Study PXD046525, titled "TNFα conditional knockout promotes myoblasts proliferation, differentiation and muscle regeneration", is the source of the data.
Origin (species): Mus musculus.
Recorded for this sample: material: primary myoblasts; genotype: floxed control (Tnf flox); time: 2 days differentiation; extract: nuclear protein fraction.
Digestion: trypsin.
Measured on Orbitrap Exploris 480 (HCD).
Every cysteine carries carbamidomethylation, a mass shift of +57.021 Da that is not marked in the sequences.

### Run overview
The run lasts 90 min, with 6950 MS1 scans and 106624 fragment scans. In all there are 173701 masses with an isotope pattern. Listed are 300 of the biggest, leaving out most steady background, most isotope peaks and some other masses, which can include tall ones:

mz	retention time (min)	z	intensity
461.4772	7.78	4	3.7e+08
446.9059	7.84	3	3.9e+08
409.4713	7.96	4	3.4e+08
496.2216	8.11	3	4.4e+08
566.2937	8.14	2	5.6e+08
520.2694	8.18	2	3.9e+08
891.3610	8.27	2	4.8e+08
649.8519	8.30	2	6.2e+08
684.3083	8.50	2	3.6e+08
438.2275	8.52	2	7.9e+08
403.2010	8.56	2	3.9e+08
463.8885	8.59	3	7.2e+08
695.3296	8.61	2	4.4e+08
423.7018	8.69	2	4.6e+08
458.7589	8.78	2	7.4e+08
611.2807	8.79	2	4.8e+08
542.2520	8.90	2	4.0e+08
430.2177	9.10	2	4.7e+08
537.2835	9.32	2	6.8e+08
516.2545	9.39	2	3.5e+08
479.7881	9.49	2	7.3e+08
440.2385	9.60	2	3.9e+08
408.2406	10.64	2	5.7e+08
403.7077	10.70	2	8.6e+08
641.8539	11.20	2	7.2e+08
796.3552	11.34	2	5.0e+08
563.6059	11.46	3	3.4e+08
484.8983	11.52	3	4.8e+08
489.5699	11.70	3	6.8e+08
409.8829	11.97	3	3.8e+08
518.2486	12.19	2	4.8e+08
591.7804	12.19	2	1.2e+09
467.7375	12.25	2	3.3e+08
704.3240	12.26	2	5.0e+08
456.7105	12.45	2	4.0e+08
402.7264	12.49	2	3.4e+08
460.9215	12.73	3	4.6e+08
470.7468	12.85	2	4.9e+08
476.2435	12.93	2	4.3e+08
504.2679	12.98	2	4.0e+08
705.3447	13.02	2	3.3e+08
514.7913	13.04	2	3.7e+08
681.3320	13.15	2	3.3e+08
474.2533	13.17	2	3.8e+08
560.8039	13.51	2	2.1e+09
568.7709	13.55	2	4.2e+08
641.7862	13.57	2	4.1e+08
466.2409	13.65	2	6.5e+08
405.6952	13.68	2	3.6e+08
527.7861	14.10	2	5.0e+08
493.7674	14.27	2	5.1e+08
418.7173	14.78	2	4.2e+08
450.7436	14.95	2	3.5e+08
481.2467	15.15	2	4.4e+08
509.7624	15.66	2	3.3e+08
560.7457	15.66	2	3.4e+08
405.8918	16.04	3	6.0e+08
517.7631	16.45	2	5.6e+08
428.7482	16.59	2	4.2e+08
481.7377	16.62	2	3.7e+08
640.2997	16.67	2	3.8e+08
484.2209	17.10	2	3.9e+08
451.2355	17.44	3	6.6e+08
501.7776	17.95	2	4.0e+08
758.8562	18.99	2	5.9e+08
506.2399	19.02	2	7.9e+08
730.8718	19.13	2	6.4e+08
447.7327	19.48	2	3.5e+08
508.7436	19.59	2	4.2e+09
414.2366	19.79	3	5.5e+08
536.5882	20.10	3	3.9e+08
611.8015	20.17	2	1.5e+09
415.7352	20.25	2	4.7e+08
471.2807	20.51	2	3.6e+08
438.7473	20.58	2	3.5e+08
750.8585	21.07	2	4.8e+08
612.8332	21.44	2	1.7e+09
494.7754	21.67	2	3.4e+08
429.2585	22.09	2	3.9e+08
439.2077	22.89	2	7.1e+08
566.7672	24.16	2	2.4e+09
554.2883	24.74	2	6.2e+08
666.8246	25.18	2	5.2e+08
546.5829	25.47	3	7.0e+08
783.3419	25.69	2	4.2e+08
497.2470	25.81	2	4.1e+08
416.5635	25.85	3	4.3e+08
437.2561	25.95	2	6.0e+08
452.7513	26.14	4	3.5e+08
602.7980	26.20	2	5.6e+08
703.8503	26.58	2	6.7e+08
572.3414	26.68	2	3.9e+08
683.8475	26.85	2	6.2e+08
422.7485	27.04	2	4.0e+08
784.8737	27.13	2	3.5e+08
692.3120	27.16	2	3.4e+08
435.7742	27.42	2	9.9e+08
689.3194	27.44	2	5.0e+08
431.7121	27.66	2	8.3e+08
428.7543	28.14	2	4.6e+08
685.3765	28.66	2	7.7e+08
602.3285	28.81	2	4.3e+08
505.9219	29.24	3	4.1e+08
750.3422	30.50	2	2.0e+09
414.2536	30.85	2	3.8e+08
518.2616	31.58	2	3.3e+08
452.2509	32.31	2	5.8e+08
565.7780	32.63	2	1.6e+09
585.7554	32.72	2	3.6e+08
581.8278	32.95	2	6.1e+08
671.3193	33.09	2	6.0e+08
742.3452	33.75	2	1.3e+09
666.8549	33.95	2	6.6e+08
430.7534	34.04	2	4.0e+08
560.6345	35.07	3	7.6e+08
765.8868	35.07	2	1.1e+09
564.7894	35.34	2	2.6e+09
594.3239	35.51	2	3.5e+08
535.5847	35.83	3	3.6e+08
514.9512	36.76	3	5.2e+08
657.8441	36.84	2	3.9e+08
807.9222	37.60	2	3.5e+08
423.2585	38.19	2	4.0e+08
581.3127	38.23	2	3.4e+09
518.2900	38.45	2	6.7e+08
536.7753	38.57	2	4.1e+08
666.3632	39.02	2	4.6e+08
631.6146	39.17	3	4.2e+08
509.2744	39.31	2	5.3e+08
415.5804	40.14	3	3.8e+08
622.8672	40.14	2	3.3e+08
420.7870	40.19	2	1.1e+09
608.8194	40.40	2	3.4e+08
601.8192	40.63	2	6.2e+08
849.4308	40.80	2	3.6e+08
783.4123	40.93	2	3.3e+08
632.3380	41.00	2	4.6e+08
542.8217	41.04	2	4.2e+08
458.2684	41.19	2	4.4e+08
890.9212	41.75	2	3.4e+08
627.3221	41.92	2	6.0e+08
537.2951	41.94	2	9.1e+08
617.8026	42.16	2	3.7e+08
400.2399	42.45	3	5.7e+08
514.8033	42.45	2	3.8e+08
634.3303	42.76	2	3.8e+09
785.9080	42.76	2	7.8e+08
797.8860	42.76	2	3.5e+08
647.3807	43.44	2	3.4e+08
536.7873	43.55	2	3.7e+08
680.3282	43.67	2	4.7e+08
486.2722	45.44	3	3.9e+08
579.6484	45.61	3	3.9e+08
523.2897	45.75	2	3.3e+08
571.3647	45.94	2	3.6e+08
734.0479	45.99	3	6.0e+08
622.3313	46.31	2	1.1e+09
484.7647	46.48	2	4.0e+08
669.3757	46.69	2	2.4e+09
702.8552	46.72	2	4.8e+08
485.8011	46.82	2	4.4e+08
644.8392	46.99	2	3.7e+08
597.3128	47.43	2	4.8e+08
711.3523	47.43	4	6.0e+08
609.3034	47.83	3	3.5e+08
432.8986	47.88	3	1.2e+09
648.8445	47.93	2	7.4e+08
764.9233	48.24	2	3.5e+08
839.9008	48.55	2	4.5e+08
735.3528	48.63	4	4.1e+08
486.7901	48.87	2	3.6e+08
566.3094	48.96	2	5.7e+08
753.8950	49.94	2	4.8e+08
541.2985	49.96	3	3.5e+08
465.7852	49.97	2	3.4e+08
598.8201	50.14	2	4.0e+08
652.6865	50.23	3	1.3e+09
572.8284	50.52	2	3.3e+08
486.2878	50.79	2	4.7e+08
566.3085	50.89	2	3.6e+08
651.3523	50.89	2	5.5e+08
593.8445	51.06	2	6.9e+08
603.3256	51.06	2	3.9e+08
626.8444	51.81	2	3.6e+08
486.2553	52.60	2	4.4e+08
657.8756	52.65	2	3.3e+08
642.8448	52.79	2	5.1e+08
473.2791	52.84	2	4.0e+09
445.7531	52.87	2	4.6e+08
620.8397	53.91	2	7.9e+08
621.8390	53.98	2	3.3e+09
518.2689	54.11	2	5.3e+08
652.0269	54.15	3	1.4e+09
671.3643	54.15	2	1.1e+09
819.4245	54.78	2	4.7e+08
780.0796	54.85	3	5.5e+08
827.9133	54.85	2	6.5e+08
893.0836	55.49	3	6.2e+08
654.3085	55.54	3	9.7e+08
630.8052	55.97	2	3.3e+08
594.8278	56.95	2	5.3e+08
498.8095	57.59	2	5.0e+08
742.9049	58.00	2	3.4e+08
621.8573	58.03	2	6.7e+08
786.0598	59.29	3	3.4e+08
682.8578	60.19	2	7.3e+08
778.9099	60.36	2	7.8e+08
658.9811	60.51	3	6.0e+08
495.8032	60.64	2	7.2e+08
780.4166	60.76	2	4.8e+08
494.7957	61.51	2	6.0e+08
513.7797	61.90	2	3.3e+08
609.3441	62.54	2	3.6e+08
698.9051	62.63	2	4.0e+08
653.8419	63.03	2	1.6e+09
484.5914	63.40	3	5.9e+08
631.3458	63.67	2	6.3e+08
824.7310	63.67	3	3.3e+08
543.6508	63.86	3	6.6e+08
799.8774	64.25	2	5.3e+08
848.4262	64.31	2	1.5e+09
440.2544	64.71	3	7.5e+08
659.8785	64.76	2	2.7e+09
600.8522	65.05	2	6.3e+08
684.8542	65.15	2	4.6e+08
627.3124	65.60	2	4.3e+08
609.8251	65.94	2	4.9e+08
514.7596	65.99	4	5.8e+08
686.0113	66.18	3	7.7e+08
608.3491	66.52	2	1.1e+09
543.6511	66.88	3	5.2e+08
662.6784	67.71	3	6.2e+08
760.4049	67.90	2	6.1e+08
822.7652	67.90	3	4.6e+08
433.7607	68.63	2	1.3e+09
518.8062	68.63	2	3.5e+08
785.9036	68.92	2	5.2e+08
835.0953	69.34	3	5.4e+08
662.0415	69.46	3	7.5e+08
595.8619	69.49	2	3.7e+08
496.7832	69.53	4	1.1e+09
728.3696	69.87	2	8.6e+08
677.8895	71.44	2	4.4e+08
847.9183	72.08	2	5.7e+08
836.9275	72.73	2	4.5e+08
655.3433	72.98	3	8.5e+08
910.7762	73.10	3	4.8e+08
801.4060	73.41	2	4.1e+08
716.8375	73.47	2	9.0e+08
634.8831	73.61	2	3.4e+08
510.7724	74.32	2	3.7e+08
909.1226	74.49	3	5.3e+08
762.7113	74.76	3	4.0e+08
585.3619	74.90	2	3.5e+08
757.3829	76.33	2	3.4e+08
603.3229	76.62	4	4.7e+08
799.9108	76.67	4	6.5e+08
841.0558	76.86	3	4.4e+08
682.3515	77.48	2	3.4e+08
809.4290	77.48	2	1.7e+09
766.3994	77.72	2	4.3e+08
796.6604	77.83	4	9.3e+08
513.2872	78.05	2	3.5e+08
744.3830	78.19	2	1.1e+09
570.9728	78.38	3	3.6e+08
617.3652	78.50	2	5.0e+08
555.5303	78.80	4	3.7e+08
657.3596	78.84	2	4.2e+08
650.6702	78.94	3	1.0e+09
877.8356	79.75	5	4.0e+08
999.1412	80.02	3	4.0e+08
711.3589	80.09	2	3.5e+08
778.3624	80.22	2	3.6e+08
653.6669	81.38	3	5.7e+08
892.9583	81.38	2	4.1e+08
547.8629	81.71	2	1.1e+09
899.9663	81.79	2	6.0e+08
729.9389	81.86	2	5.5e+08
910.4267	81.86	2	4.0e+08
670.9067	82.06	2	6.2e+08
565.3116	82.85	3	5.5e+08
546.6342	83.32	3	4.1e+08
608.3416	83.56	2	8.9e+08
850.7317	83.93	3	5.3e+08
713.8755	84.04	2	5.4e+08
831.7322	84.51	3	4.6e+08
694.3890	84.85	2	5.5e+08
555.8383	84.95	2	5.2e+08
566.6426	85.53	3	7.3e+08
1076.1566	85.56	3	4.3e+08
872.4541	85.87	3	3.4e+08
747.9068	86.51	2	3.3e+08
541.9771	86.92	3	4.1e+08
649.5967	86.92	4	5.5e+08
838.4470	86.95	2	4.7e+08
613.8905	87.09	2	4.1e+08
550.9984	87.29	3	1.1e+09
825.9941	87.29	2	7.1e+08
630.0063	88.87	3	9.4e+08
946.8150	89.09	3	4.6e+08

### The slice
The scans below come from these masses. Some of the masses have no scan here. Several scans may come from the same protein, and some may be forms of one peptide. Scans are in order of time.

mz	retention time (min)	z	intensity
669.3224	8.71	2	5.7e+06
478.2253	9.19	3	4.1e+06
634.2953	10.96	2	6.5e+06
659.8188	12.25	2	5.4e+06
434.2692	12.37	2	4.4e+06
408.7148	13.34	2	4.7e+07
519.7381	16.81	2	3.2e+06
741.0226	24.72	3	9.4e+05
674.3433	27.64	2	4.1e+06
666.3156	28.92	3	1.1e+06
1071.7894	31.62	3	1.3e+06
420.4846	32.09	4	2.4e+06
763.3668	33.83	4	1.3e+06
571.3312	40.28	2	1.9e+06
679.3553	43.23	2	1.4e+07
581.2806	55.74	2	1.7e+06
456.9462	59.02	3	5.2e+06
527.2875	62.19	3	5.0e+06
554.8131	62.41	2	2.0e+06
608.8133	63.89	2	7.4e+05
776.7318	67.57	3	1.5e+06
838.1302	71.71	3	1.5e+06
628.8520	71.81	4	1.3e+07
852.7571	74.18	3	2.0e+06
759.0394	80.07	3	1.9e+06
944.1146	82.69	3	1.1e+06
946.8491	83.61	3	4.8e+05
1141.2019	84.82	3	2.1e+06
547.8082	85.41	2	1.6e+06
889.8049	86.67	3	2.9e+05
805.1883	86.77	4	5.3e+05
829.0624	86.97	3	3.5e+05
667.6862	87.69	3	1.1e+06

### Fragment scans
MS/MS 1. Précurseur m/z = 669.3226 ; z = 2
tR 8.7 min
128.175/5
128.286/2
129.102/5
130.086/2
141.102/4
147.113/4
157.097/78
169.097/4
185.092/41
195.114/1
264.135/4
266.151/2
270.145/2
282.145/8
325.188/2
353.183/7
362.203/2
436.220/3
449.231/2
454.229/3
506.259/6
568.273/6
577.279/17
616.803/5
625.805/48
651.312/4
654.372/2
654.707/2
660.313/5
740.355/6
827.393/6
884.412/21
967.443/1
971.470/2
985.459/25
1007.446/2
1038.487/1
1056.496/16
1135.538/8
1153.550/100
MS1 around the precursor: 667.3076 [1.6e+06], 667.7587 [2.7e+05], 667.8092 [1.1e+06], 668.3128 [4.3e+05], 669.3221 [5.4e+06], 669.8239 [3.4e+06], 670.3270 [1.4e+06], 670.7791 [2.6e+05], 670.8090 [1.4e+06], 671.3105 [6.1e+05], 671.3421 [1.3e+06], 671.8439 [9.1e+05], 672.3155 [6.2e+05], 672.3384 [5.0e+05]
Matched peaks:
mz,ion
147.113,y1
362.203,y3
449.231,y4
506.259,y5
740.355,y7
827.393,y8
884.412,y9
985.459,y10
1056.496,y11
1153.550,y12
577.279,y12^2+
625.805,y13^2+
185.092,b2
282.145,b3
353.183,b4
454.229,b5
129.102,y1-18
130.086,y1-17
967.443,y10-18
1038.487,y11-18
1135.538,y12-18
568.273,y12-18^2+
616.803,y13-18^2+
264.135,b3-18
436.220,b5-18
651.312,b8-18
157.097,a2
325.188,a4
660.313,precursor-18^2+
141.102,int(PA-28)
169.097,int(PA)
195.114,int(PP)
266.151,int(PPA)
270.145,int(PAT)
Leading candidate: SPPATGSAYGSSQK, 0.99
Protein: Thyroid hormone receptor-associated protein 3 (Thrap3, Q569Z6)

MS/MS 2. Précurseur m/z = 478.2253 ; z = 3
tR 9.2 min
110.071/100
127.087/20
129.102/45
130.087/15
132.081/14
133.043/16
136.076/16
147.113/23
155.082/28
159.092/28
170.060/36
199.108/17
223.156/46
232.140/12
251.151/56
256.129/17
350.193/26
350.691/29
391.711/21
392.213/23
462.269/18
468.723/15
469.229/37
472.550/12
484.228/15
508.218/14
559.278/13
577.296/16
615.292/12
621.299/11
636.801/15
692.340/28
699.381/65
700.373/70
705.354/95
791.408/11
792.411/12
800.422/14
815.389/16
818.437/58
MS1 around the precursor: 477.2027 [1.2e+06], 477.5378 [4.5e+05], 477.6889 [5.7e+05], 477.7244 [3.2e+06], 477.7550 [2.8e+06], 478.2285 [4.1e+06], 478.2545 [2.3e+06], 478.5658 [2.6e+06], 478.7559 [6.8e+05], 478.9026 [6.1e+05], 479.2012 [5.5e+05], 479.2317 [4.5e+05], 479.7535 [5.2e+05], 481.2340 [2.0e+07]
Matched peaks:
mz,ion
147.113,y1
815.389,y8
559.278,y11^2+
129.102,y1-18
130.087,y1-17
615.292,y12-17^2+
472.550,precursor-17^3+
159.092,imm(W)
Leading candidate: WESSKDPAEQAGK, 0.90
Protein: Eukaryotic translation initiation factor 4 gamma 3 (Eif4g3, Q80XI3)
Probably co-isolated: HLQDLSSR (2+, m/z 478.25): b2 251.151, y4 462.269, y5 577.296, y6 705.354, y7 818.437

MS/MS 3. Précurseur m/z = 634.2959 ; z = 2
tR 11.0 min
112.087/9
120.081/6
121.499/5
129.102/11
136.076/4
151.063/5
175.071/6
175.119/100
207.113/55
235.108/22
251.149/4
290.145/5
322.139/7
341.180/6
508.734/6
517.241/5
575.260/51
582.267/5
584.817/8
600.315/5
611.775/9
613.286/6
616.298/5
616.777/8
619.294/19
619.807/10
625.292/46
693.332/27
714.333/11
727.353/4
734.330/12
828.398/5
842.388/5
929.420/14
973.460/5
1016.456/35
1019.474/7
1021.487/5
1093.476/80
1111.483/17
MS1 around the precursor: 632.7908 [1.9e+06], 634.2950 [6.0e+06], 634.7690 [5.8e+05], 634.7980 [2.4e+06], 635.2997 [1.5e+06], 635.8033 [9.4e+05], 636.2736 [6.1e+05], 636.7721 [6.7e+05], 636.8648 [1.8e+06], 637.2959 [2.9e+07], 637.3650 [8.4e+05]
Matched peaks:
mz,ion
175.119,y1
290.145,y2
575.260,y5
517.241,y9^2+
235.108,b2
322.139,b3
693.332,b6
1093.476,b10
714.333,y6-17
842.388,y7-17
929.420,y8-17
1016.456,y9-17
508.734,y9-17^2+
582.267,y10-17^2+
207.113,a2
625.292,precursor-18^2+
175.071,int(SS)
112.087,imm(R-17)
120.081,imm(F)
Leading candidate: SFSSQRPGMDR, 0.99
Protein: Protein PRRC2A (Prrc2a, Q7TSC1)

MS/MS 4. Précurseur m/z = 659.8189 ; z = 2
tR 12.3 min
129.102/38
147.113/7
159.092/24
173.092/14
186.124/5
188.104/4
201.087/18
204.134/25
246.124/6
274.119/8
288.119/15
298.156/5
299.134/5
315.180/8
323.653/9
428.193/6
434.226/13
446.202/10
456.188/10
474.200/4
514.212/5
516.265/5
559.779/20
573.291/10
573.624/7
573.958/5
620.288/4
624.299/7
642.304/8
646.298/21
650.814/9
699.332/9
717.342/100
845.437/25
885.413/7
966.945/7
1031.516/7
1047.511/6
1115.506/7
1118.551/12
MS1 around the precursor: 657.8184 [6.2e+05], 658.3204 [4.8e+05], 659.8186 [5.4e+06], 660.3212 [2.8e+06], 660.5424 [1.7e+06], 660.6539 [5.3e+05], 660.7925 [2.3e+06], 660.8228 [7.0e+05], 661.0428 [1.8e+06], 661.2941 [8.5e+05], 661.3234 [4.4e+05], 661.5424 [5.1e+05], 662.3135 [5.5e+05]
Matched peaks:
mz,ion
147.113,y1
204.134,y2
434.226,y4
620.288,y6
717.342,y7
845.437,y8
1031.516,y9
516.265,y9^2+
1118.551,y10
559.779,y10^2+
624.299,y11^2+
201.087,b2
288.119,b3
474.200,b4
885.413,b8
1115.506,b10
129.102,y1-18
186.124,y2-18
456.188,b4-18
173.092,a2
446.202,a4
650.814,precursor-18^2+
246.124,int(SW-28)
274.119,int(SW)
315.180,int(WK)
514.212,int(PADTE)
159.092,imm(W)
Leading candidate: AESWKPADTEGK, 0.99
Protein: Eukaryotic translation initiation factor 4 gamma 3 (Eif4g3, Q80XI3)

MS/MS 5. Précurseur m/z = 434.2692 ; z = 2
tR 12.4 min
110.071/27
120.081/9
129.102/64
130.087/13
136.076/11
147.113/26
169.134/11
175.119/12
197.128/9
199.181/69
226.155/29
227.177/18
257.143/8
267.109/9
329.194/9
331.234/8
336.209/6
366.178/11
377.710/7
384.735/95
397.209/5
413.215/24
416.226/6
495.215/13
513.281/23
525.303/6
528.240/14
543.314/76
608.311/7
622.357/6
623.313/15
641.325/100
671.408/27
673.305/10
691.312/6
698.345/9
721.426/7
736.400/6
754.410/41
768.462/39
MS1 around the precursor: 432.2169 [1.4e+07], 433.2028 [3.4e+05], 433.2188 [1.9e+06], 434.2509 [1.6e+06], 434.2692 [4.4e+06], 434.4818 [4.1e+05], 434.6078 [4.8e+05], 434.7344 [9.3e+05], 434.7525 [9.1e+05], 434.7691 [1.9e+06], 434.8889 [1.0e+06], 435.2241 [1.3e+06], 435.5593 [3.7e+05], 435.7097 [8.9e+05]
Matched peaks:
mz,ion
147.113,y1
331.234,y3
543.314,y5
671.408,y6
336.209,y6^2+
768.462,y7
384.735,y7^2+
197.128,b2
721.426,b7
129.102,y1-18
130.087,y1-17
525.303,y5-18
169.134,a2
397.209,int(PDAL)
622.357,int(PKPDAL)
Leading candidate: VPKPDALK, 0.99
Protein: Protein PRRC2A (Prrc2a, Q7TSC1)

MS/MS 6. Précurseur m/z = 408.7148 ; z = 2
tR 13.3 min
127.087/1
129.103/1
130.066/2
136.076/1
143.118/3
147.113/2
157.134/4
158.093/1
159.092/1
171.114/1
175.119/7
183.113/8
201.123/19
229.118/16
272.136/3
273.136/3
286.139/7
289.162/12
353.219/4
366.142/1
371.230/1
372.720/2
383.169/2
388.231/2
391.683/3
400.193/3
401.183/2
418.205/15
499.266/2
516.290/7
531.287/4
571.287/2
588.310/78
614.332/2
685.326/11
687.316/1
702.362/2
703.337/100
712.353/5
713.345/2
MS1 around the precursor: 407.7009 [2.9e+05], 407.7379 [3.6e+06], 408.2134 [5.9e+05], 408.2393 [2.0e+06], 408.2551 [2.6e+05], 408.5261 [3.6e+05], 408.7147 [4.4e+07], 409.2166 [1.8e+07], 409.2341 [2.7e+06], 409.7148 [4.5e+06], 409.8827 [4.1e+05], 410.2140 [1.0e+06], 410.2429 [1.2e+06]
Matched peaks: no ion series assigned
Leading candidate: no reliable match

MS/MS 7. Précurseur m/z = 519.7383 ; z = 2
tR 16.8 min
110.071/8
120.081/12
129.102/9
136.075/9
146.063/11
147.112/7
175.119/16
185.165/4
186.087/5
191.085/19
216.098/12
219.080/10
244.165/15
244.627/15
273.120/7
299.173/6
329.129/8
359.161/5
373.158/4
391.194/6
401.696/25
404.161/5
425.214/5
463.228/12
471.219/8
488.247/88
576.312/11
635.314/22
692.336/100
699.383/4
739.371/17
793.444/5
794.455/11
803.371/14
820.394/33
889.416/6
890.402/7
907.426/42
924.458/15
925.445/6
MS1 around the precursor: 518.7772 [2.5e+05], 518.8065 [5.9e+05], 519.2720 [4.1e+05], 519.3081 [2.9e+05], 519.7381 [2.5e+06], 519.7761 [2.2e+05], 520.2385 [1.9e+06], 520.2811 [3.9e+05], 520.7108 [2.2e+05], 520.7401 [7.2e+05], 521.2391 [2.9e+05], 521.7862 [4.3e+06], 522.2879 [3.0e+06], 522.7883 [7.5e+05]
Matched peaks:
mz,ion
175.119,y1
391.194,y3
488.247,y4
244.627,y4^2+
635.314,y5
692.336,y6
820.394,y7
907.426,y8
219.080,b2
404.161,b4
471.219,y4-17
803.371,y7-17
401.696,y7-18^2+
889.416,y8-18
890.402,y8-17
329.129,b3-18
191.085,a2
186.087,int(QG)
216.098,int(SQ)
273.120,int(SQG)
120.081,imm(F)
Leading candidate: MSQGFPSER, 0.99
Protein: Eukaryotic translation initiation factor 4 gamma 3 (Eif4g3, Q80XI3)

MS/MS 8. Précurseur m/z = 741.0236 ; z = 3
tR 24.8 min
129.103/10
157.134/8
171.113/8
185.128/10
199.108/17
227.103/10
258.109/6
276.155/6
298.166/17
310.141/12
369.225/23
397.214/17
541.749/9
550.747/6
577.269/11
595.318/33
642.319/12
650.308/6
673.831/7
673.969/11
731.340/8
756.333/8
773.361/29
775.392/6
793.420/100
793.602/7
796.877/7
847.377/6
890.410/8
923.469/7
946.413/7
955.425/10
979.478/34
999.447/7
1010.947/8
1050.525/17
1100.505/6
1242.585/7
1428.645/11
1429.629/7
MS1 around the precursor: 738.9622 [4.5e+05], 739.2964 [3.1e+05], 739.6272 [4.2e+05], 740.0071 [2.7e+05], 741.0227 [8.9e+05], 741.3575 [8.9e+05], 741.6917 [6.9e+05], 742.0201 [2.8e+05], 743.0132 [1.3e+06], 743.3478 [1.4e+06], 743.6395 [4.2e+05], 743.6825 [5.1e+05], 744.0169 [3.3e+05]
Matched peaks:
mz,ion
369.225,y3
595.318,y5
298.166,y5^2+
793.420,y7
397.214,y7^2+
979.478,y9
1050.525,y10
642.319,b6
773.361,b7
999.447,b9
1100.505,b10
550.747,b10^2+
1242.585,b12
650.308,b13^2+
1428.645,b14
756.333,b7-17
541.749,b10-18^2+
577.269,b11-18^2+
171.113,int(PT-28)
199.108,int(PT)
227.103,int(PE)
258.109,int(EQ)
Leading candidate: KEQAGQMPETAAGEPTPEPPR, 0.99
Protein: Eukaryotic translation initiation factor 4 gamma 3 (Eif4g3, Q80XI3)

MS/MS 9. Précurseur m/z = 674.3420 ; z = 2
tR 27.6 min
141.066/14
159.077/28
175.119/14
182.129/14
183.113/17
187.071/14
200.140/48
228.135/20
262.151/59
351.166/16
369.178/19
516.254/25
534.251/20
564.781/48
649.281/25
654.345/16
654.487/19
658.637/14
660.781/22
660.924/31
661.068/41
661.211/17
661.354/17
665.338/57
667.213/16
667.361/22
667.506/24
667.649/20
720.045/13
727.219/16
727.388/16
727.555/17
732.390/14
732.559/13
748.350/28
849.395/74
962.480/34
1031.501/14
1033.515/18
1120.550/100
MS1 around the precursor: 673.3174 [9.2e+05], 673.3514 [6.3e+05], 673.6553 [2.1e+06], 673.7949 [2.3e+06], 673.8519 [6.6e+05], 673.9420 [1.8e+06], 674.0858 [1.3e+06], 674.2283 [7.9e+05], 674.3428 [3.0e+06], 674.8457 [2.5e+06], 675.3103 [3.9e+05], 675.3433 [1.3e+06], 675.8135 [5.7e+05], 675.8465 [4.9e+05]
Matched peaks:
mz,ion
175.119,y1
534.251,y4
649.281,y5
748.350,y6
849.395,y7
962.480,y8
1033.515,y9
1120.550,y10
228.135,b2
369.178,b4-17
200.140,a2
665.338,precursor-18^2+
141.066,int(SA-18)
159.077,int(SA)
Leading candidate: QVSALTVDTEER, 0.99
Protein: Eukaryotic translation initiation factor 4 gamma 3 (Eif4g3, Q80XI3)

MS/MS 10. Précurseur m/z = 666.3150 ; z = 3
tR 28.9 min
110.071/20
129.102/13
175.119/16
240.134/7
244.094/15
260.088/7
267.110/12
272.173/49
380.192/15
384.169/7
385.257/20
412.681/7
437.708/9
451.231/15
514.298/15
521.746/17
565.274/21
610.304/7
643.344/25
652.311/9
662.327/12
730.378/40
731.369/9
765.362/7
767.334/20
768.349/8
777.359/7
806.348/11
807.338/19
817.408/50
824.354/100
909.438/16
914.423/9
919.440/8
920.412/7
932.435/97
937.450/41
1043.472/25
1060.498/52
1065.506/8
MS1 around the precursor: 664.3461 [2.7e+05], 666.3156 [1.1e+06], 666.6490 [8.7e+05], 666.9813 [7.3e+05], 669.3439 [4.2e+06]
Matched peaks:
mz,ion
175.119,y1
272.173,y2
385.257,y3
514.298,y4
643.344,y5
730.378,y6
817.408,y7
932.435,y8
1060.498,y9
267.110,b2
380.192,b3
451.231,b4
565.274,b5
652.311,b6
767.334,b7
384.169,b7^2+
824.354,b8
412.681,b8^2+
937.450,b9
1065.506,b10
914.423,y8-18
1043.472,y9-17
521.746,y9-18^2+
806.348,b8-18
807.338,b8-17
919.440,b9-18
920.412,b9-17
244.094,int(QD)
260.088,int(SDG)
110.071,imm(H)
Leading candidate: HEIANSDGLQDSSEELPR, 0.99
Protein: Nibrin (Nbn, Q9R207)

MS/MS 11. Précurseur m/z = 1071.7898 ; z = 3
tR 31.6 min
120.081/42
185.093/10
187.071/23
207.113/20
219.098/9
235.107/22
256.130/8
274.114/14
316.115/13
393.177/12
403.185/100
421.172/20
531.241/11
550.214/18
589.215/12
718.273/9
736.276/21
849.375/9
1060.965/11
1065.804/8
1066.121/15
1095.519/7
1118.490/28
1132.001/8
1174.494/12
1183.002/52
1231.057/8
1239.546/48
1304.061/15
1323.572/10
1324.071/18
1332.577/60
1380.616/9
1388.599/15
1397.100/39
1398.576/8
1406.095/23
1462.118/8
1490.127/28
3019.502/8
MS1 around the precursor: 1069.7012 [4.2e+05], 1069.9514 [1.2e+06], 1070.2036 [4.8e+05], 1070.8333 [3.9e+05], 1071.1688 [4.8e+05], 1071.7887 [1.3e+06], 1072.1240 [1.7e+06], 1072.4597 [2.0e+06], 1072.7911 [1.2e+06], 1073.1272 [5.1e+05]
Matched peaks:
mz,ion
219.098,y2
403.185,y4
531.241,y5
1060.965,y19^2+
1118.490,y20^2+
1183.002,y21^2+
1239.546,y22^2+
1304.061,y23^2+
1332.577,y24^2+
1397.100,y25^2+
1490.127,y27^2+
235.107,b2
421.172,b4
550.214,b5
736.276,b7
849.375,b8
1406.095,b25^2+
1174.494,y21-17^2+
1323.572,y24-18^2+
1324.071,y24-17^2+
1388.599,y25-17^2+
274.114,b3-18
718.273,b7-18
207.113,a2
393.177,a4
1066.121,precursor-17^3+
185.093,int(PS)
187.071,int(GE)
256.130,int(PSA)
316.115,int(GEE)
120.081,imm(F)
Leading candidate: FSGEEGEIEDDESGTENREEKDSLQPSAE, 0.90
Protein: Thyroid hormone receptor-associated protein 3 (Thrap3, Q569Z6)

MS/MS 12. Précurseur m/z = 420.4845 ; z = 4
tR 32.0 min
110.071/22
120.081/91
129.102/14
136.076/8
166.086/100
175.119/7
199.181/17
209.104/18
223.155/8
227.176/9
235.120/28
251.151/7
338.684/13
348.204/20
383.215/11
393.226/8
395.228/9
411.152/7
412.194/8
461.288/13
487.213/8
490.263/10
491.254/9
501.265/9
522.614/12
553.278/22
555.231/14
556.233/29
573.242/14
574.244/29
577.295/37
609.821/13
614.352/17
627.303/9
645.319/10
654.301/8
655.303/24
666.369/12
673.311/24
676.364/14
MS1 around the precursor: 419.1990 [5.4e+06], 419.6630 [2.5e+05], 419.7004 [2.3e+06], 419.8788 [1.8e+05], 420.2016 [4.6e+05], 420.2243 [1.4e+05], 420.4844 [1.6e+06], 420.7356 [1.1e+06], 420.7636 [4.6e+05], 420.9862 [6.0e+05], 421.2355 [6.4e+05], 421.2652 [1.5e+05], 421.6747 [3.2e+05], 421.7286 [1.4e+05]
Matched peaks:
mz,ion
175.119,y1
383.215,y3
577.295,y5
676.364,y6
338.684,y6^2+
395.228,y7^2+
553.278,y11^2+
609.821,y12^2+
666.369,y13^2+
490.263,y14^3+
522.614,y15^3+
348.204,b3
461.288,b4
110.071,imm(H)
Leading candidate: LPHIIGGSDLVGHHAR, 0.99
Protein: Nibrin (Nbn, Q9R207)

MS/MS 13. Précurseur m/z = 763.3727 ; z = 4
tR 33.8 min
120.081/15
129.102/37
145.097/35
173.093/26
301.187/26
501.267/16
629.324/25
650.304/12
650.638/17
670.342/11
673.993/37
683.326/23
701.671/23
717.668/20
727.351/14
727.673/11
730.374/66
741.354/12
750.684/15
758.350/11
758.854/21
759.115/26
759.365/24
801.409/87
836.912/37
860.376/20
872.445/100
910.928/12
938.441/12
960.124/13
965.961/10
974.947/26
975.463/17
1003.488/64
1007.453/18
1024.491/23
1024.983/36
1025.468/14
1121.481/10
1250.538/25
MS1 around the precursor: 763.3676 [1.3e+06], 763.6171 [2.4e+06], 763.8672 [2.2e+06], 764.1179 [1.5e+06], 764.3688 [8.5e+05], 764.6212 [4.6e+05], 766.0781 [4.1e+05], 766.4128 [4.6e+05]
Matched peaks:
mz,ion
301.187,y3
501.267,y5
629.324,y6
730.374,y7
801.409,y8
872.445,y9
1003.488,y10
836.912,y16^2+
960.124,y26^3+
173.093,b2
860.376,b8
1007.453,b9
1121.481,b10
1250.538,b11
974.947,b17^2+
650.304,b17^3+
1024.491,b18^2+
683.326,b18^3+
750.684,b20^3+
129.102,y1-18
145.097,a2
758.854,precursor-18^4+
759.115,precursor-17^4+
670.342,int(PSKEEV)
120.081,imm(F)
650.638,b17^3+ iso1
759.365,precursor-17^4+ iso1
Leading candidate: TADSDRDVFNEKPSKEEVMAATQAEGPK, 0.90
Protein: Peptidylprolyl isomerase domain and WD repeat-containing protein 1 (Ppwd1, Q8CEC6)

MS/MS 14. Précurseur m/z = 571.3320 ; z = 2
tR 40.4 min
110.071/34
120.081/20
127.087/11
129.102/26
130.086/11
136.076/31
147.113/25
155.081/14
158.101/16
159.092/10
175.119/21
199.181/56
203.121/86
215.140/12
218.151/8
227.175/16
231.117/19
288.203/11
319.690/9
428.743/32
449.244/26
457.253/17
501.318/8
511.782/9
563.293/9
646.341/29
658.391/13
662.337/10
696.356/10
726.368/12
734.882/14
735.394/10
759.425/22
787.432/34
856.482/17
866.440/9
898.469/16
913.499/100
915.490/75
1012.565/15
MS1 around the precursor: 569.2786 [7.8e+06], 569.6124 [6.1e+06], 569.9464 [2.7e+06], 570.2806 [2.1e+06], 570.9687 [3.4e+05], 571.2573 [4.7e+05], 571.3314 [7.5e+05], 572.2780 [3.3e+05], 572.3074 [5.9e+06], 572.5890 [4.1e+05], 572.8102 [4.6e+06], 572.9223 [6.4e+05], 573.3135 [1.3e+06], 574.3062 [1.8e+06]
Matched peaks:
mz,ion
175.119,y1
288.203,y2
658.391,y5
787.432,y6
915.490,y7
227.175,b2
898.469,y7-17
449.244,y7-18^2+
199.181,a2
Leading candidate: LIQEEQILR, 0.99
Protein: Tetratricopeptide repeat protein 17 (Ttc17, E9PVB5)

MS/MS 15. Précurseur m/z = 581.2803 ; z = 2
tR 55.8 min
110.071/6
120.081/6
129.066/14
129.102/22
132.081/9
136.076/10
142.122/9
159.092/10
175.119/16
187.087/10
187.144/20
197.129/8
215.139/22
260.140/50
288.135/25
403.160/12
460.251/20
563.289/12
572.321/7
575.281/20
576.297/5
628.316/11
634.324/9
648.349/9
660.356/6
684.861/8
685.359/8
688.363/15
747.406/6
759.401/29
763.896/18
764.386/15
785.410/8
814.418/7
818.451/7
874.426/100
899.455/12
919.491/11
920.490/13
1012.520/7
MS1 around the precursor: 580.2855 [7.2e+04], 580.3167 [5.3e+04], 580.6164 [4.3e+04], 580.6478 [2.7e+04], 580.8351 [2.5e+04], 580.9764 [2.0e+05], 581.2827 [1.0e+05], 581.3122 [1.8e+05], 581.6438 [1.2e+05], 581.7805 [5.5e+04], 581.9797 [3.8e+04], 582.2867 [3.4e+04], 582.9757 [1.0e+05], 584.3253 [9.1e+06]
Matched peaks: no ion series assigned
Leading candidate: no peptide assigned

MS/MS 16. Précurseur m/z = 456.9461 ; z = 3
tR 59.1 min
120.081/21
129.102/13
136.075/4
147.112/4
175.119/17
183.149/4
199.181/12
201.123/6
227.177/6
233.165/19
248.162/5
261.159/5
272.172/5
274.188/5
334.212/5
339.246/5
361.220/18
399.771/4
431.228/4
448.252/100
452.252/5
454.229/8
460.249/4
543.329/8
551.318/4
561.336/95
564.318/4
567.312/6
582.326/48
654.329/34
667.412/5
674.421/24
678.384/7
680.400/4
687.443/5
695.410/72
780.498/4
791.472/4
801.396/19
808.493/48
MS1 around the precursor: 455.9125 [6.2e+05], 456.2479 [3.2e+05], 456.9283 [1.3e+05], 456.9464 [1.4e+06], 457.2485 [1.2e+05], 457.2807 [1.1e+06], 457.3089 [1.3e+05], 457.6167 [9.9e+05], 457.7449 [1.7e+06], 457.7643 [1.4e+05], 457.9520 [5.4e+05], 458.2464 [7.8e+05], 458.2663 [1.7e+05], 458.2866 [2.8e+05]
Matched peaks:
mz,ion
175.119,y1
274.188,y2
361.220,y3
448.252,y4
561.336,y5
674.421,y6
582.326,b5
695.410,b6
808.493,b7
431.228,y4-17
543.329,y5-18
564.318,b5-18
678.384,b6-17
791.472,b7-17
667.412,a6
780.498,a7
199.181,int(LL-28)
201.123,int(LS)
227.177,int(LL)
454.229,int(PIQD)
567.312,int(PIQDL)
680.400,int(PIQDLL)
Leading candidate: KPIQDLLLSSVR, 0.99
Protein: Phosducin-like protein 3 (Pdcl3, Q8BVF2)

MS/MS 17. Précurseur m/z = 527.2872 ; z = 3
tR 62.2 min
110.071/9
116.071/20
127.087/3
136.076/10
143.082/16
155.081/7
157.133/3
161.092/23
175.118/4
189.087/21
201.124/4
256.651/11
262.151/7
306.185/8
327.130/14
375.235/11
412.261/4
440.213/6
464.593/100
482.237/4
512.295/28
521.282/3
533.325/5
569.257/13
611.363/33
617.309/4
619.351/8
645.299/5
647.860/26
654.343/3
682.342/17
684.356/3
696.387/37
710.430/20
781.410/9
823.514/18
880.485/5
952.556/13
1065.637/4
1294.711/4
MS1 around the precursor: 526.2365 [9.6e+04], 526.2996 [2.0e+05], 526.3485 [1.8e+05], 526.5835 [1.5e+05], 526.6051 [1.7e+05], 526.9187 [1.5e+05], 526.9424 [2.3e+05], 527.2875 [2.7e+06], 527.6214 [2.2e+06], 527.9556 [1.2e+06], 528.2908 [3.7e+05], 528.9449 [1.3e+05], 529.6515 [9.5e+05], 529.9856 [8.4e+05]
Matched peaks:
mz,ion
175.118,y1
262.151,y2
375.235,y3
512.295,y4
256.651,y4^2+
611.363,y5
306.185,y5^2+
710.430,y6
823.514,y7
412.261,y7^2+
952.556,y8
1065.637,y9
533.325,y9^2+
619.351,y11^2+
1294.711,y12
647.860,y12^2+
696.387,y13^2+
464.593,y13^3+
189.087,b2
161.092,a2
521.282,precursor-18^3+
127.087,int(PG-28)
155.081,int(PG)
201.124,int(LS)
327.130,int(PGGD)
440.213,int(PGGDL)
569.257,int(PGGDLE)
110.071,imm(H)
Leading candidate: STPGGDLELVVHLSR, 0.99
Protein: MKIAA0657 protein (mKIAA0657, Q80TU8)

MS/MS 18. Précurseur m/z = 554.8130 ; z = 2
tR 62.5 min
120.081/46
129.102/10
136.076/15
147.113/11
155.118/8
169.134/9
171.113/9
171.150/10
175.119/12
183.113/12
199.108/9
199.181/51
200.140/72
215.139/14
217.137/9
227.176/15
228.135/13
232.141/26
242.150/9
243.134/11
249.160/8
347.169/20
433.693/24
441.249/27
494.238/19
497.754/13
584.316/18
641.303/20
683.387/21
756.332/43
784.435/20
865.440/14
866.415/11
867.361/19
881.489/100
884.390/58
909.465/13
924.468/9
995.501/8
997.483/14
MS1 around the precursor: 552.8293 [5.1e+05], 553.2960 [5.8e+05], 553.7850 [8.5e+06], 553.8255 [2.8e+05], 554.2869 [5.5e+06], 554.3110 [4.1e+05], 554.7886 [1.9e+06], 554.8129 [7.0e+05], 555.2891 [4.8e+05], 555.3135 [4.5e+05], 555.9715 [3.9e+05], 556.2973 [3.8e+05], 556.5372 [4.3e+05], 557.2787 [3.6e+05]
Matched peaks:
mz,ion
175.119,y1
584.316,y4
683.387,y5
784.435,y6
881.489,y7
441.249,y7^2+
228.135,b2
200.140,a2
171.113,int(PT-28)
199.108,int(PT)
120.081,imm(F)
136.076,imm(Y)
Leading candidate: NLPTVFVYR, 0.99
Protein: Phosducin-like protein 3 (Pdcl3, Q8BVF2)

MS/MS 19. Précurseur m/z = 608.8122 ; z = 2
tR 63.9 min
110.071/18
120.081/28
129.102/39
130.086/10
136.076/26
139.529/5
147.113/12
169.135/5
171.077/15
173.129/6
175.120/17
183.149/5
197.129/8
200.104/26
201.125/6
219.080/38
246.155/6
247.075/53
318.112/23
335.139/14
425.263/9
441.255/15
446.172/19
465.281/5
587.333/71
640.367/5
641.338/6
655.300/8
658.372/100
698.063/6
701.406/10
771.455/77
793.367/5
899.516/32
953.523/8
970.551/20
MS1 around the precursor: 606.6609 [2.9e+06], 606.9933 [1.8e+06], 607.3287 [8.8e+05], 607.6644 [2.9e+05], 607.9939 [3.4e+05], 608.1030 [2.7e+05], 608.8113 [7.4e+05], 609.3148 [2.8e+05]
Matched peaks:
mz,ion
175.120,y1
246.155,y2
587.333,y5
658.372,y6
771.455,y7
899.516,y8
970.551,y9
247.075,b2
318.112,b3
446.172,b4
641.338,y6-17
953.523,y9-17
219.080,a2
200.104,int(AQ)
Leading candidate: DMAQIAPMLAR, 0.99
Protein: Protein-tyrosine sulfotransferase 2 (Tpst2, O88856)

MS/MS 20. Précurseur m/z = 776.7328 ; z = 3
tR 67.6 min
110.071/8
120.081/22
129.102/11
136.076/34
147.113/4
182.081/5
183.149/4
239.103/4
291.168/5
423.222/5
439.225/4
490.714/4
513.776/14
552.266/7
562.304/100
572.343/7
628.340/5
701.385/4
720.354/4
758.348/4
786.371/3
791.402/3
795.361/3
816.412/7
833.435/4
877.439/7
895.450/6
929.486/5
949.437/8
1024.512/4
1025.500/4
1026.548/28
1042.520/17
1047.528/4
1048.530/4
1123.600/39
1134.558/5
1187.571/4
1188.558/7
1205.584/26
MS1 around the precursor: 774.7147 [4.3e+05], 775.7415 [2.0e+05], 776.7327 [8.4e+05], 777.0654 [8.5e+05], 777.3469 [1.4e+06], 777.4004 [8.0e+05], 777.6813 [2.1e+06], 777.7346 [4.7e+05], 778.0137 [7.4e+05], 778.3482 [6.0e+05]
Matched peaks:
mz,ion
147.113,y1
291.168,y3
572.343,y6
701.385,y7
816.412,y8
929.486,y9
1026.548,y10
513.776,y10^2+
1123.600,y11
562.304,y11^2+
895.450,b8
1042.520,b9
1205.584,b10
129.102,y1-18
120.081,b2-18^2+
791.402,b7-17
877.439,b8-18
439.225,b8-18^2+
1024.512,b9-18
1025.500,b9-17
1187.571,b10-18
1188.558,b10-17
423.222,int(PPDI)
552.266,int(PPDIE)
136.076,imm(Y)
Leading candidate: KQPPDIESFYPPIDEPAIGSK, 0.99
Protein: Nibrin (Nbn, Q9R207)

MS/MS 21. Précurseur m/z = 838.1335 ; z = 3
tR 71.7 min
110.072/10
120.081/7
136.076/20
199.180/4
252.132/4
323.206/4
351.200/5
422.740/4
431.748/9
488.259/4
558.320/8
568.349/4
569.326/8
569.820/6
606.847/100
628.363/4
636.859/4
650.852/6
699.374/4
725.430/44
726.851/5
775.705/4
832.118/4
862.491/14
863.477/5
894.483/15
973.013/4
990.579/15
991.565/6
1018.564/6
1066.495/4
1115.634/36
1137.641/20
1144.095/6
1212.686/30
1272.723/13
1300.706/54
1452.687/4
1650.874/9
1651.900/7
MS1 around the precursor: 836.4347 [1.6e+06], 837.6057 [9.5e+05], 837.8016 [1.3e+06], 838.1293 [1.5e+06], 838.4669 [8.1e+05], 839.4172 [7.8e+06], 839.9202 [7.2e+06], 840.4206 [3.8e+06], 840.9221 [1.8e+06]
Matched peaks:
mz,ion
725.430,y7
862.491,y8
431.748,y8^2+
1115.634,y11
558.320,y11^2+
1212.686,y12
606.847,y12^2+
973.013,y18^2+
568.349,b5
990.579,b9
1137.641,b10
569.326,b10^2+
1300.706,b11
650.852,b11^2+
699.374,b12^2+
894.483,b16^2+
422.740,y8-18^2+
199.180,a2
832.118,precursor-18^3+
252.132,int(PPG)
351.200,int(PPGV)
488.259,int(PPGVH)
110.072,imm(H)
120.081,imm(F)
136.076,imm(Y)
Leading candidate: LLQGRPPLDFYPPGVHPSGLVPR, 0.90
Protein: Protein PRRC2A (Prrc2a, Q7TSC1)

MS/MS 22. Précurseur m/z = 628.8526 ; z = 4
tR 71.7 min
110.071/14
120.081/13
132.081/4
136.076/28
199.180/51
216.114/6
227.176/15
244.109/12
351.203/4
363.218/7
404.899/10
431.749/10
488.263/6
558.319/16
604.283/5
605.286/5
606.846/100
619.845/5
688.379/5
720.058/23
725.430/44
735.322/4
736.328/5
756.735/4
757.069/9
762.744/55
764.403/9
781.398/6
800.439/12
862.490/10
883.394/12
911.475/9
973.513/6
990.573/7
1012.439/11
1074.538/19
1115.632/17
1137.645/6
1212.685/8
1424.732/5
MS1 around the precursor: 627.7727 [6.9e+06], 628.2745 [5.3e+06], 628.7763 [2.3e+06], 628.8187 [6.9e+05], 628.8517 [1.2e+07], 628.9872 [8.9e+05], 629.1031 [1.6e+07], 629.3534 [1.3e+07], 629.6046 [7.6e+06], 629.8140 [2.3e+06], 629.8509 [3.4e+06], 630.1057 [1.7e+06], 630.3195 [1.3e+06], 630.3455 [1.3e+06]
Same neutral mass as scan 21, in a different charge state and at about the same time. Shared peaks include scan 21's b10, y7, y8, y8^2+, y11, y11^2+, y12 and y12^2+.
Matched peaks:
mz,ion
725.430,y7
363.218,y7^2+
862.490,y8
431.749,y8^2+
1115.632,y11
558.319,y11^2+
1212.685,y12
606.846,y12^2+
404.899,y12^3+
688.379,y13^2+
720.058,y20^3+
762.744,y21^3+
800.439,y22^3+
227.176,b2
990.573,b9
1137.645,b10
199.180,a2
351.203,int(PPGV)
488.263,int(PPGVH)
110.071,imm(H)
120.081,imm(F)
136.076,imm(Y)
Leading candidate: LLQGRPPLDFYPPGVHPSGLVPR, 0.90
Protein: Protein PRRC2A (Prrc2a, Q7TSC1)

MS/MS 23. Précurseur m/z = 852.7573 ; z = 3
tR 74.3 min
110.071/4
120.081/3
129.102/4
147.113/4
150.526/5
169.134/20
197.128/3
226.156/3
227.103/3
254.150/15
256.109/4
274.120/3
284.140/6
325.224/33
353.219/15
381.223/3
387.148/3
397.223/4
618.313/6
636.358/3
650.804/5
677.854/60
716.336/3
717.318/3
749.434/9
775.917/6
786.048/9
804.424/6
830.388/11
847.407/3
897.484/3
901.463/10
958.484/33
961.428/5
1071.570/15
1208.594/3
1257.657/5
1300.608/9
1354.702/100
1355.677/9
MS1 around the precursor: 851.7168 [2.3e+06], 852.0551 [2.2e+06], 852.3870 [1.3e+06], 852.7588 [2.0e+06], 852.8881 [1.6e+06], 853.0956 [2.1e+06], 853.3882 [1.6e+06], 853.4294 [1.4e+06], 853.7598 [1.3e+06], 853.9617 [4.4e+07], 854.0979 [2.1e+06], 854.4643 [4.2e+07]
Matched peaks: no ion series assigned
Leading candidate: unknown

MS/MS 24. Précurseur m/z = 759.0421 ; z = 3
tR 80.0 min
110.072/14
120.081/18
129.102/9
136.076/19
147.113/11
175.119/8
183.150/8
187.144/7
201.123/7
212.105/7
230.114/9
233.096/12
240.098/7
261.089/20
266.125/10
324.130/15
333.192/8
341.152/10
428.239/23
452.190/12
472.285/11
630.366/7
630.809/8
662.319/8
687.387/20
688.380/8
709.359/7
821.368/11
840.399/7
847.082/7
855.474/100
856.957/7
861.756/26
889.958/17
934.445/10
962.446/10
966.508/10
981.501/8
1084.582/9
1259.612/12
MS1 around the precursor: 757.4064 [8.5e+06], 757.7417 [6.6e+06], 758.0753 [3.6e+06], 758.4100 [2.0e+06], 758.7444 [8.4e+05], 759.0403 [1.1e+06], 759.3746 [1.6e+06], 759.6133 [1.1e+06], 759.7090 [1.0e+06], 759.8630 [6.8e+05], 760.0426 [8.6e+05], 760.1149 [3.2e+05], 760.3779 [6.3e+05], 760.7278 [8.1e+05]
Matched peaks:
mz,ion
147.113,y1
333.192,y2
630.366,y5
687.387,y6
855.474,y8
428.239,y8^2+
1084.582,y10
261.089,b2
821.368,b7
934.445,b8
129.102,y1-18
966.508,y9-17
233.096,a2
201.123,int(LS)
212.105,int(QT-18)
230.114,int(QT)
Leading candidate: MELSCSLLEQTQPAGPSLWK, 0.90
Protein: Nibrin (Nbn, Q9R207)

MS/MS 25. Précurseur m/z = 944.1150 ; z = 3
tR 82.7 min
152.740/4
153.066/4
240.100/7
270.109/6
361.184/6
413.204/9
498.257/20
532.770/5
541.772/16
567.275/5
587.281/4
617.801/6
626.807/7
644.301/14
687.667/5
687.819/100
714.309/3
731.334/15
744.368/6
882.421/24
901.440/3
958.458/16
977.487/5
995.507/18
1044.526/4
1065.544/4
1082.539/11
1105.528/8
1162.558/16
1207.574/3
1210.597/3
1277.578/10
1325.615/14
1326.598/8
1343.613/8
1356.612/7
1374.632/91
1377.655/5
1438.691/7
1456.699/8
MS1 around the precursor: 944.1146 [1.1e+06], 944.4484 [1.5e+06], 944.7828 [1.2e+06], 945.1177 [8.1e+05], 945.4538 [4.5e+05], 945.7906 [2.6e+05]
Matched peaks:
mz,ion
361.184,y3
587.281,y5
644.301,y6
731.334,y7
901.440,y9
958.458,y10
1105.528,y11
1162.558,y12
1277.578,y13
1374.632,y14
687.819,y14^2+
744.368,y15^2+
413.204,b4
882.421,b9
995.507,b10
1082.539,b11
1343.613,b13
1456.699,b14
714.309,y7-17
1356.612,y14-18
977.487,b10-18
1325.615,b13-18
1438.691,b14-18
270.109,int(PN[+0.9840]G)
Leading candidate: SPLDPDSGLLSCTLPN[+0.9840]GFGGLSGPEGER, 0.98
Protein: Sentrin-specific protease 3 (Senp3, Q9EP97)

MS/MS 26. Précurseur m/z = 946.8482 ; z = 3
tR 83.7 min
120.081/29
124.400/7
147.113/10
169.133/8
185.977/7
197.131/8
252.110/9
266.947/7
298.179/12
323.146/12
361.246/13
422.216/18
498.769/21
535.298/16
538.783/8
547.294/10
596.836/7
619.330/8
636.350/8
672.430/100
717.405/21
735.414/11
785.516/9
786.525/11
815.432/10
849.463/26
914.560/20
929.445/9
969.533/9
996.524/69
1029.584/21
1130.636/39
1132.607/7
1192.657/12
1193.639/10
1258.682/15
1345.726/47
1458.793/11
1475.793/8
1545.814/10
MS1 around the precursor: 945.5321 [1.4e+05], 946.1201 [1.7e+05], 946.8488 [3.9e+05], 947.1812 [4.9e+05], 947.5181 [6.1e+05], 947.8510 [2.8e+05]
Matched peaks:
mz,ion
147.113,y1
361.246,y3
672.430,y6
785.516,y7
914.560,y8
1029.584,y9
1130.636,y10
1258.682,y11
1345.726,y12
1458.793,y13
252.110,b2
323.146,b3
422.216,b4
535.298,b5
636.350,b6
735.414,b7
849.463,b8
996.524,b9
498.769,b9^2+
547.294,b10^2+
1192.657,b11
596.836,b11^2+
815.432,y15-17^2+
619.330,b6-17
717.405,b7-18
538.783,b10-17^2+
1475.793,b14-18
169.133,int(PV-28)
197.131,int(PV)
298.179,int(PVT)
120.081,imm(F)
Leading candidate: NHAVLTVNFPVTSLSQTDEIPTLTIK, 0.99
Protein: Nibrin (Nbn, Q9R207)

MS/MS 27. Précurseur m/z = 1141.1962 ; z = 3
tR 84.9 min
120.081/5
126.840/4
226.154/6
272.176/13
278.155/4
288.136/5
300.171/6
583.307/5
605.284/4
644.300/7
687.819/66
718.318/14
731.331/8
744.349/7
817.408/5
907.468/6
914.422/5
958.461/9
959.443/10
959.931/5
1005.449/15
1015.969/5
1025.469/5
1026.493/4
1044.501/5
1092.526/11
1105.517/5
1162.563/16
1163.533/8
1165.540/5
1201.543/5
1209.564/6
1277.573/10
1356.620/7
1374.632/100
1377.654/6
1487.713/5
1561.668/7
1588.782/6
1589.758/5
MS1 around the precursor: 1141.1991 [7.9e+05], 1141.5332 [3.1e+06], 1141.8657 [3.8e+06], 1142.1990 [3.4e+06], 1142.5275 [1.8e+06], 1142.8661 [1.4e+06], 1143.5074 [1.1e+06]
Compared with scan 25, the neutral mass is about 591.24 Da heavier. Shared peaks include scan 25's y6, y7, y10, y11 and y12.
Matched peaks:
mz,ion
644.300,y6
731.331,y7
958.461,y10
1105.517,y11
1162.563,y12
288.136,b2
1005.449,b8
1356.620,y14-17
907.468,b8-98
959.443,b17-18^2+
959.931,b17-17^2+
1015.969,b18-18^2+
583.307,int(PDSGLL)
718.318,int(PKS[+79.9663]PLD)
120.081,imm(F)
Leading candidate: WTPKS[+79.9663]PLDPDSGLLSCTLPNGFGGLSGPEGER, 0.55
Protein: Sentrin-specific protease 3 (Senp3, Q9EP97), if the peptide is right

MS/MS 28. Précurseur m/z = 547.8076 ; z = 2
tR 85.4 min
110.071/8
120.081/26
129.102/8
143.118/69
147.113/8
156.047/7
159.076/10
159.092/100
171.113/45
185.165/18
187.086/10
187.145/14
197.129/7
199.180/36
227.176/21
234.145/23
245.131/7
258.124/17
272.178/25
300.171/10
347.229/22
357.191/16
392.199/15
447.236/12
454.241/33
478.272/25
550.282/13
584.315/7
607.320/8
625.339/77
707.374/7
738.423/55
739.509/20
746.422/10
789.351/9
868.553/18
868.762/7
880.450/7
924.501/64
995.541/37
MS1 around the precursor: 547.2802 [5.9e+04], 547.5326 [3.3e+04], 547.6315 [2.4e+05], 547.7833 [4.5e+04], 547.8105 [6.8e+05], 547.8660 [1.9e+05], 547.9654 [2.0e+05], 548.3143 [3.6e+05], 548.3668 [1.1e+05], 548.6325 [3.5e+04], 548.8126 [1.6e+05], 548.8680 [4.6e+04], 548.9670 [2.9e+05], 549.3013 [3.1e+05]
Matched peaks:
mz,ion
147.113,y1
234.145,y2
347.229,y3
478.272,y4
625.339,y5
738.423,y6
924.501,y7
995.541,y8
171.113,b2
357.191,b3
129.102,y1-18
454.241,y7-17^2+
143.118,a2
245.131,int(ML)
258.124,int(AW)
272.178,int(WL-28)
300.171,int(WL)
392.199,int(LFM)
120.081,imm(F)
159.092,imm(W)
Leading candidate: VAWLFMLSK, 0.99
Protein: Very long chain fatty acid elongase 1 (Elovl1, Q9JLJ5)

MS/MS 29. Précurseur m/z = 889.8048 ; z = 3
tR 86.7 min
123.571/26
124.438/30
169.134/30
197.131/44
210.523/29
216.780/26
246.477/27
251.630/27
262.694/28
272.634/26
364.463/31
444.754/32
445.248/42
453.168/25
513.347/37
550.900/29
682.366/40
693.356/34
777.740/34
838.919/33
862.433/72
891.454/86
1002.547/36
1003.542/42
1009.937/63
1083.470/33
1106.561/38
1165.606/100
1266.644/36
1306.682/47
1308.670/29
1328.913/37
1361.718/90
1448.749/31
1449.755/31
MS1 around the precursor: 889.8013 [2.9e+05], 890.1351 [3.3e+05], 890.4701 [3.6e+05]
Matched peaks:
mz,ion
444.754,y7^2+
1002.547,y8
1165.606,y9
1361.718,y11
1448.749,y12
862.433,b7
1106.561,b9
1306.682,b11
693.356,b12-18^2+
445.248,int(PFLS)
1003.542,y8 iso1
1449.755,y12 iso1
Leading candidate: KNYVEDIPFLSPVYNPQEVFIR, 0.90
Protein: Lysophosphatidic acid phosphatase type 6 (Acp6, Q8BP40)

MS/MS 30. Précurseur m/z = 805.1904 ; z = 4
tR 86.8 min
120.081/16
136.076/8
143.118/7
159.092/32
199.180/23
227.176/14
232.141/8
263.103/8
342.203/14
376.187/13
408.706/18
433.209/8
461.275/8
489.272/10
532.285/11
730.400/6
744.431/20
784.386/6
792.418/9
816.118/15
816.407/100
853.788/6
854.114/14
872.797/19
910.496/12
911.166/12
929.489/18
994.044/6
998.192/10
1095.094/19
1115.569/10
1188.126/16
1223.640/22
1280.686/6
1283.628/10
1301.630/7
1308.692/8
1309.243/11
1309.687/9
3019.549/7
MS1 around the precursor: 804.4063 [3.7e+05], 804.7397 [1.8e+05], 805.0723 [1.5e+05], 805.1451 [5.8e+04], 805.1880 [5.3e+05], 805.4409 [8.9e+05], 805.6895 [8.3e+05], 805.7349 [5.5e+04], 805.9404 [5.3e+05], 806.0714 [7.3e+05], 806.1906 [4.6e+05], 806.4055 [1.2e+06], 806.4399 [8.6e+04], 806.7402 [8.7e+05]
Matched peaks:
mz,ion
744.431,y8
994.044,y19^2+
1095.094,y21^2+
730.400,y21^3+
1188.126,y22^2+
792.418,y22^3+
1223.640,y23^2+
853.788,y24^3+
1308.692,y25^2+
872.797,y25^3+
910.496,y26^3+
227.176,b2
342.203,b3
489.272,b4
199.180,a2
461.275,a4
263.103,int(DF)
376.187,int(LDF)
433.209,int(DFLG)
120.081,imm(F)
159.092,imm(W)
Leading candidate: ILDFLGIAWSDTVLHHEDLIGKPGGVSLSK, 0.90
Protein: Protein-tyrosine sulfotransferase 2 (Tpst2, O88856)

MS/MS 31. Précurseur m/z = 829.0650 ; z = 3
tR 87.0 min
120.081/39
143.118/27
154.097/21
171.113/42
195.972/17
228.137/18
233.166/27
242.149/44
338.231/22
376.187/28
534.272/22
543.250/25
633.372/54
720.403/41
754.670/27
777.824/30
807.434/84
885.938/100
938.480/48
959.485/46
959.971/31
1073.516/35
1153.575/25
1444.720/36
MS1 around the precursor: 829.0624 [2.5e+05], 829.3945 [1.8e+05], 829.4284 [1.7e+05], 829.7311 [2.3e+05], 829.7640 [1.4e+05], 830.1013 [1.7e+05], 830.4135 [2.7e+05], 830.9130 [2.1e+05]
Matched peaks:
mz,ion
633.372,y5
720.403,y6
807.434,y7
938.480,y8
1153.575,y10
376.187,b3
233.166,a2
120.081,imm(F)
Leading candidate: IFDWVEANLDESQMSSPTFLR, 0.90
Protein: Eukaryotic translation initiation factor 4 gamma 3 (Eif4g3, Q80XI3)

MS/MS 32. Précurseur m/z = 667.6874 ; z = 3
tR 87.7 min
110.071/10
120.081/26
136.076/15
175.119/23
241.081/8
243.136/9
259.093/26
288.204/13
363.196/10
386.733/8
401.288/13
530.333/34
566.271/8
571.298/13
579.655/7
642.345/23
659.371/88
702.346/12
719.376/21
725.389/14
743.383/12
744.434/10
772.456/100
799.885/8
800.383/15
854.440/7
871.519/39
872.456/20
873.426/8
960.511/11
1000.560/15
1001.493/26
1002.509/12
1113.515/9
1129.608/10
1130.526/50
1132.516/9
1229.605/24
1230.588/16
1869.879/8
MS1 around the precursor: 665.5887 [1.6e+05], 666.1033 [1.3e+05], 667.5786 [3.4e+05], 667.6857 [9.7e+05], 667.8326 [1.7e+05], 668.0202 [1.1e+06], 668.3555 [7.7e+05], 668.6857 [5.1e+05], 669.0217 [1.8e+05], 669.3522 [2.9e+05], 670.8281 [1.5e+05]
Matched peaks:
mz,ion
175.119,y1
288.204,y2
401.288,y3
530.333,y4
659.371,y5
772.456,y6
386.733,y6^2+
871.519,y7
1000.560,y8
1129.608,y9
571.298,b5
642.345,b6
743.383,b7
1001.493,b9
1130.526,b10
1229.605,b11
725.389,b7-18
363.196,b7-18^2+
854.440,b8-18
1113.515,b10-17
241.081,int(EE-18)
243.136,int(LE)
259.093,int(EE)
Leading candidate: KDVDLATEEEVLEELLR, 0.99
Protein: Nibrin (Nbn, Q9R207)

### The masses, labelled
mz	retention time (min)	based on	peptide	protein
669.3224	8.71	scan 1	SPPATGSAYGSSQK	Thrap3
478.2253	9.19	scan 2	WESSKDPAEQAGK	Eif4g3
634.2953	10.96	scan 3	SFSSQRPGMDR	Prrc2a
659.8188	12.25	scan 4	AESWKPADTEGK	Eif4g3
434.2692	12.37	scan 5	VPKPDALK	Prrc2a
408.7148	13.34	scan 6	unlabelled	-
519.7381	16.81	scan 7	MSQGFPSER	Eif4g3
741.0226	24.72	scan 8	KEQAGQMPETAAGEPTPEPPR	Eif4g3
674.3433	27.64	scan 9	QVSALTVDTEER	Eif4g3
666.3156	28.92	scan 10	HEIANSDGLQDSSEELPR	Nbn
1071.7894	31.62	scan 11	FSGEEGEIEDDESGTENREEKDSLQPSAE	Thrap3
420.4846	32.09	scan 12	LPHIIGGSDLVGHHAR	Nbn
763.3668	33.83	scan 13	TADSDRDVFNEKPSKEEVMAATQAEGPK	Ppwd1
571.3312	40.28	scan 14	LIQEEQILR	Ttc17
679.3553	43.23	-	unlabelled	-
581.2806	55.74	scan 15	unlabelled	-
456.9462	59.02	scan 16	KPIQDLLLSSVR	Pdcl3
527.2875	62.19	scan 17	STPGGDLELVVHLSR	MKIAA0657 protein (Q80TU8)
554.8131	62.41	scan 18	NLPTVFVYR	Pdcl3
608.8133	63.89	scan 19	DMAQIAPMLAR	Tpst2
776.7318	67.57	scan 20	KQPPDIESFYPPIDEPAIGSK	Nbn
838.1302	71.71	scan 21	LLQGRPPLDFYPPGVHPSGLVPR	Prrc2a
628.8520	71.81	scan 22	LLQGRPPLDFYPPGVHPSGLVPR	Prrc2a
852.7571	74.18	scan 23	unlabelled	-
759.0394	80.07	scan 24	MELSCSLLEQTQPAGPSLWK	Nbn
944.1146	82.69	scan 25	SPLDPDSGLLSCTLPN[+0.9840]GFGGLSGPEGER	Senp3
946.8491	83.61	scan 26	NHAVLTVNFPVTSLSQTDEIPTLTIK	Nbn
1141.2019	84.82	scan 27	WTPKS[+79.9663]PLDPDSGLLSCTLPNGFGGLSGPEGER (uncertain)	Senp3, if the peptide is right
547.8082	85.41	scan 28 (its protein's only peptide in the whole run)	VAWLFMLSK	Elovl1 (rests on one peptide)
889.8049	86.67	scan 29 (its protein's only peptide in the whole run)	KNYVEDIPFLSPVYNPQEVFIR	Acp6 (rests on one peptide)
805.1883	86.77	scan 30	ILDFLGIAWSDTVLHHEDLIGKPGGVSLSK	Tpst2
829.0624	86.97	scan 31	IFDWVEANLDESQMSSPTFLR	Eif4g3
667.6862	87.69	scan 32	KDVDLATEEEVLEELLR	Nbn

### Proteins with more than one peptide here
- Scans 1 and 11: 2 peptides of Thyroid hormone receptor-associated protein 3 (Thrap3, Q569Z6). These scans cover residues 320-333 and 923-951 of its 951 residues.
- Scans 2, 4, 7, 8, 9 and 31: 6 peptides of Eukaryotic translation initiation factor 4 gamma 3 (Eif4g3, Q80XI3). These scans cover residues 244-264, 543-551, 605-616, 771-782, 1438-1458 and 1543-1555 of its 1579 residues.
- Scans 3, 5, 21 and 22: 3 peptides of Protein PRRC2A (Prrc2a, Q7TSC1). These scans cover residues 734-756, 977-984 and 1380-1390 of its 2158 residues.
- Scans 10, 12, 20, 24, 26 and 32: 6 peptides of Nibrin (Nbn, Q9R207). These scans cover residues 44-69, 188-208, 483-502, 550-566, 633-650 and 697-712 of its 751 residues.
- Scans 16 and 18: 2 peptides of Phosducin-like protein 3 (Pdcl3, Q8BVF2). These scans cover residues 163-171 and 215-226 of its 240 residues.
- Scans 19 and 30: 2 peptides of Protein-tyrosine sulfotransferase 2 (Tpst2, O88856). These scans cover residues 251-280 and 311-321 of its 376 residues.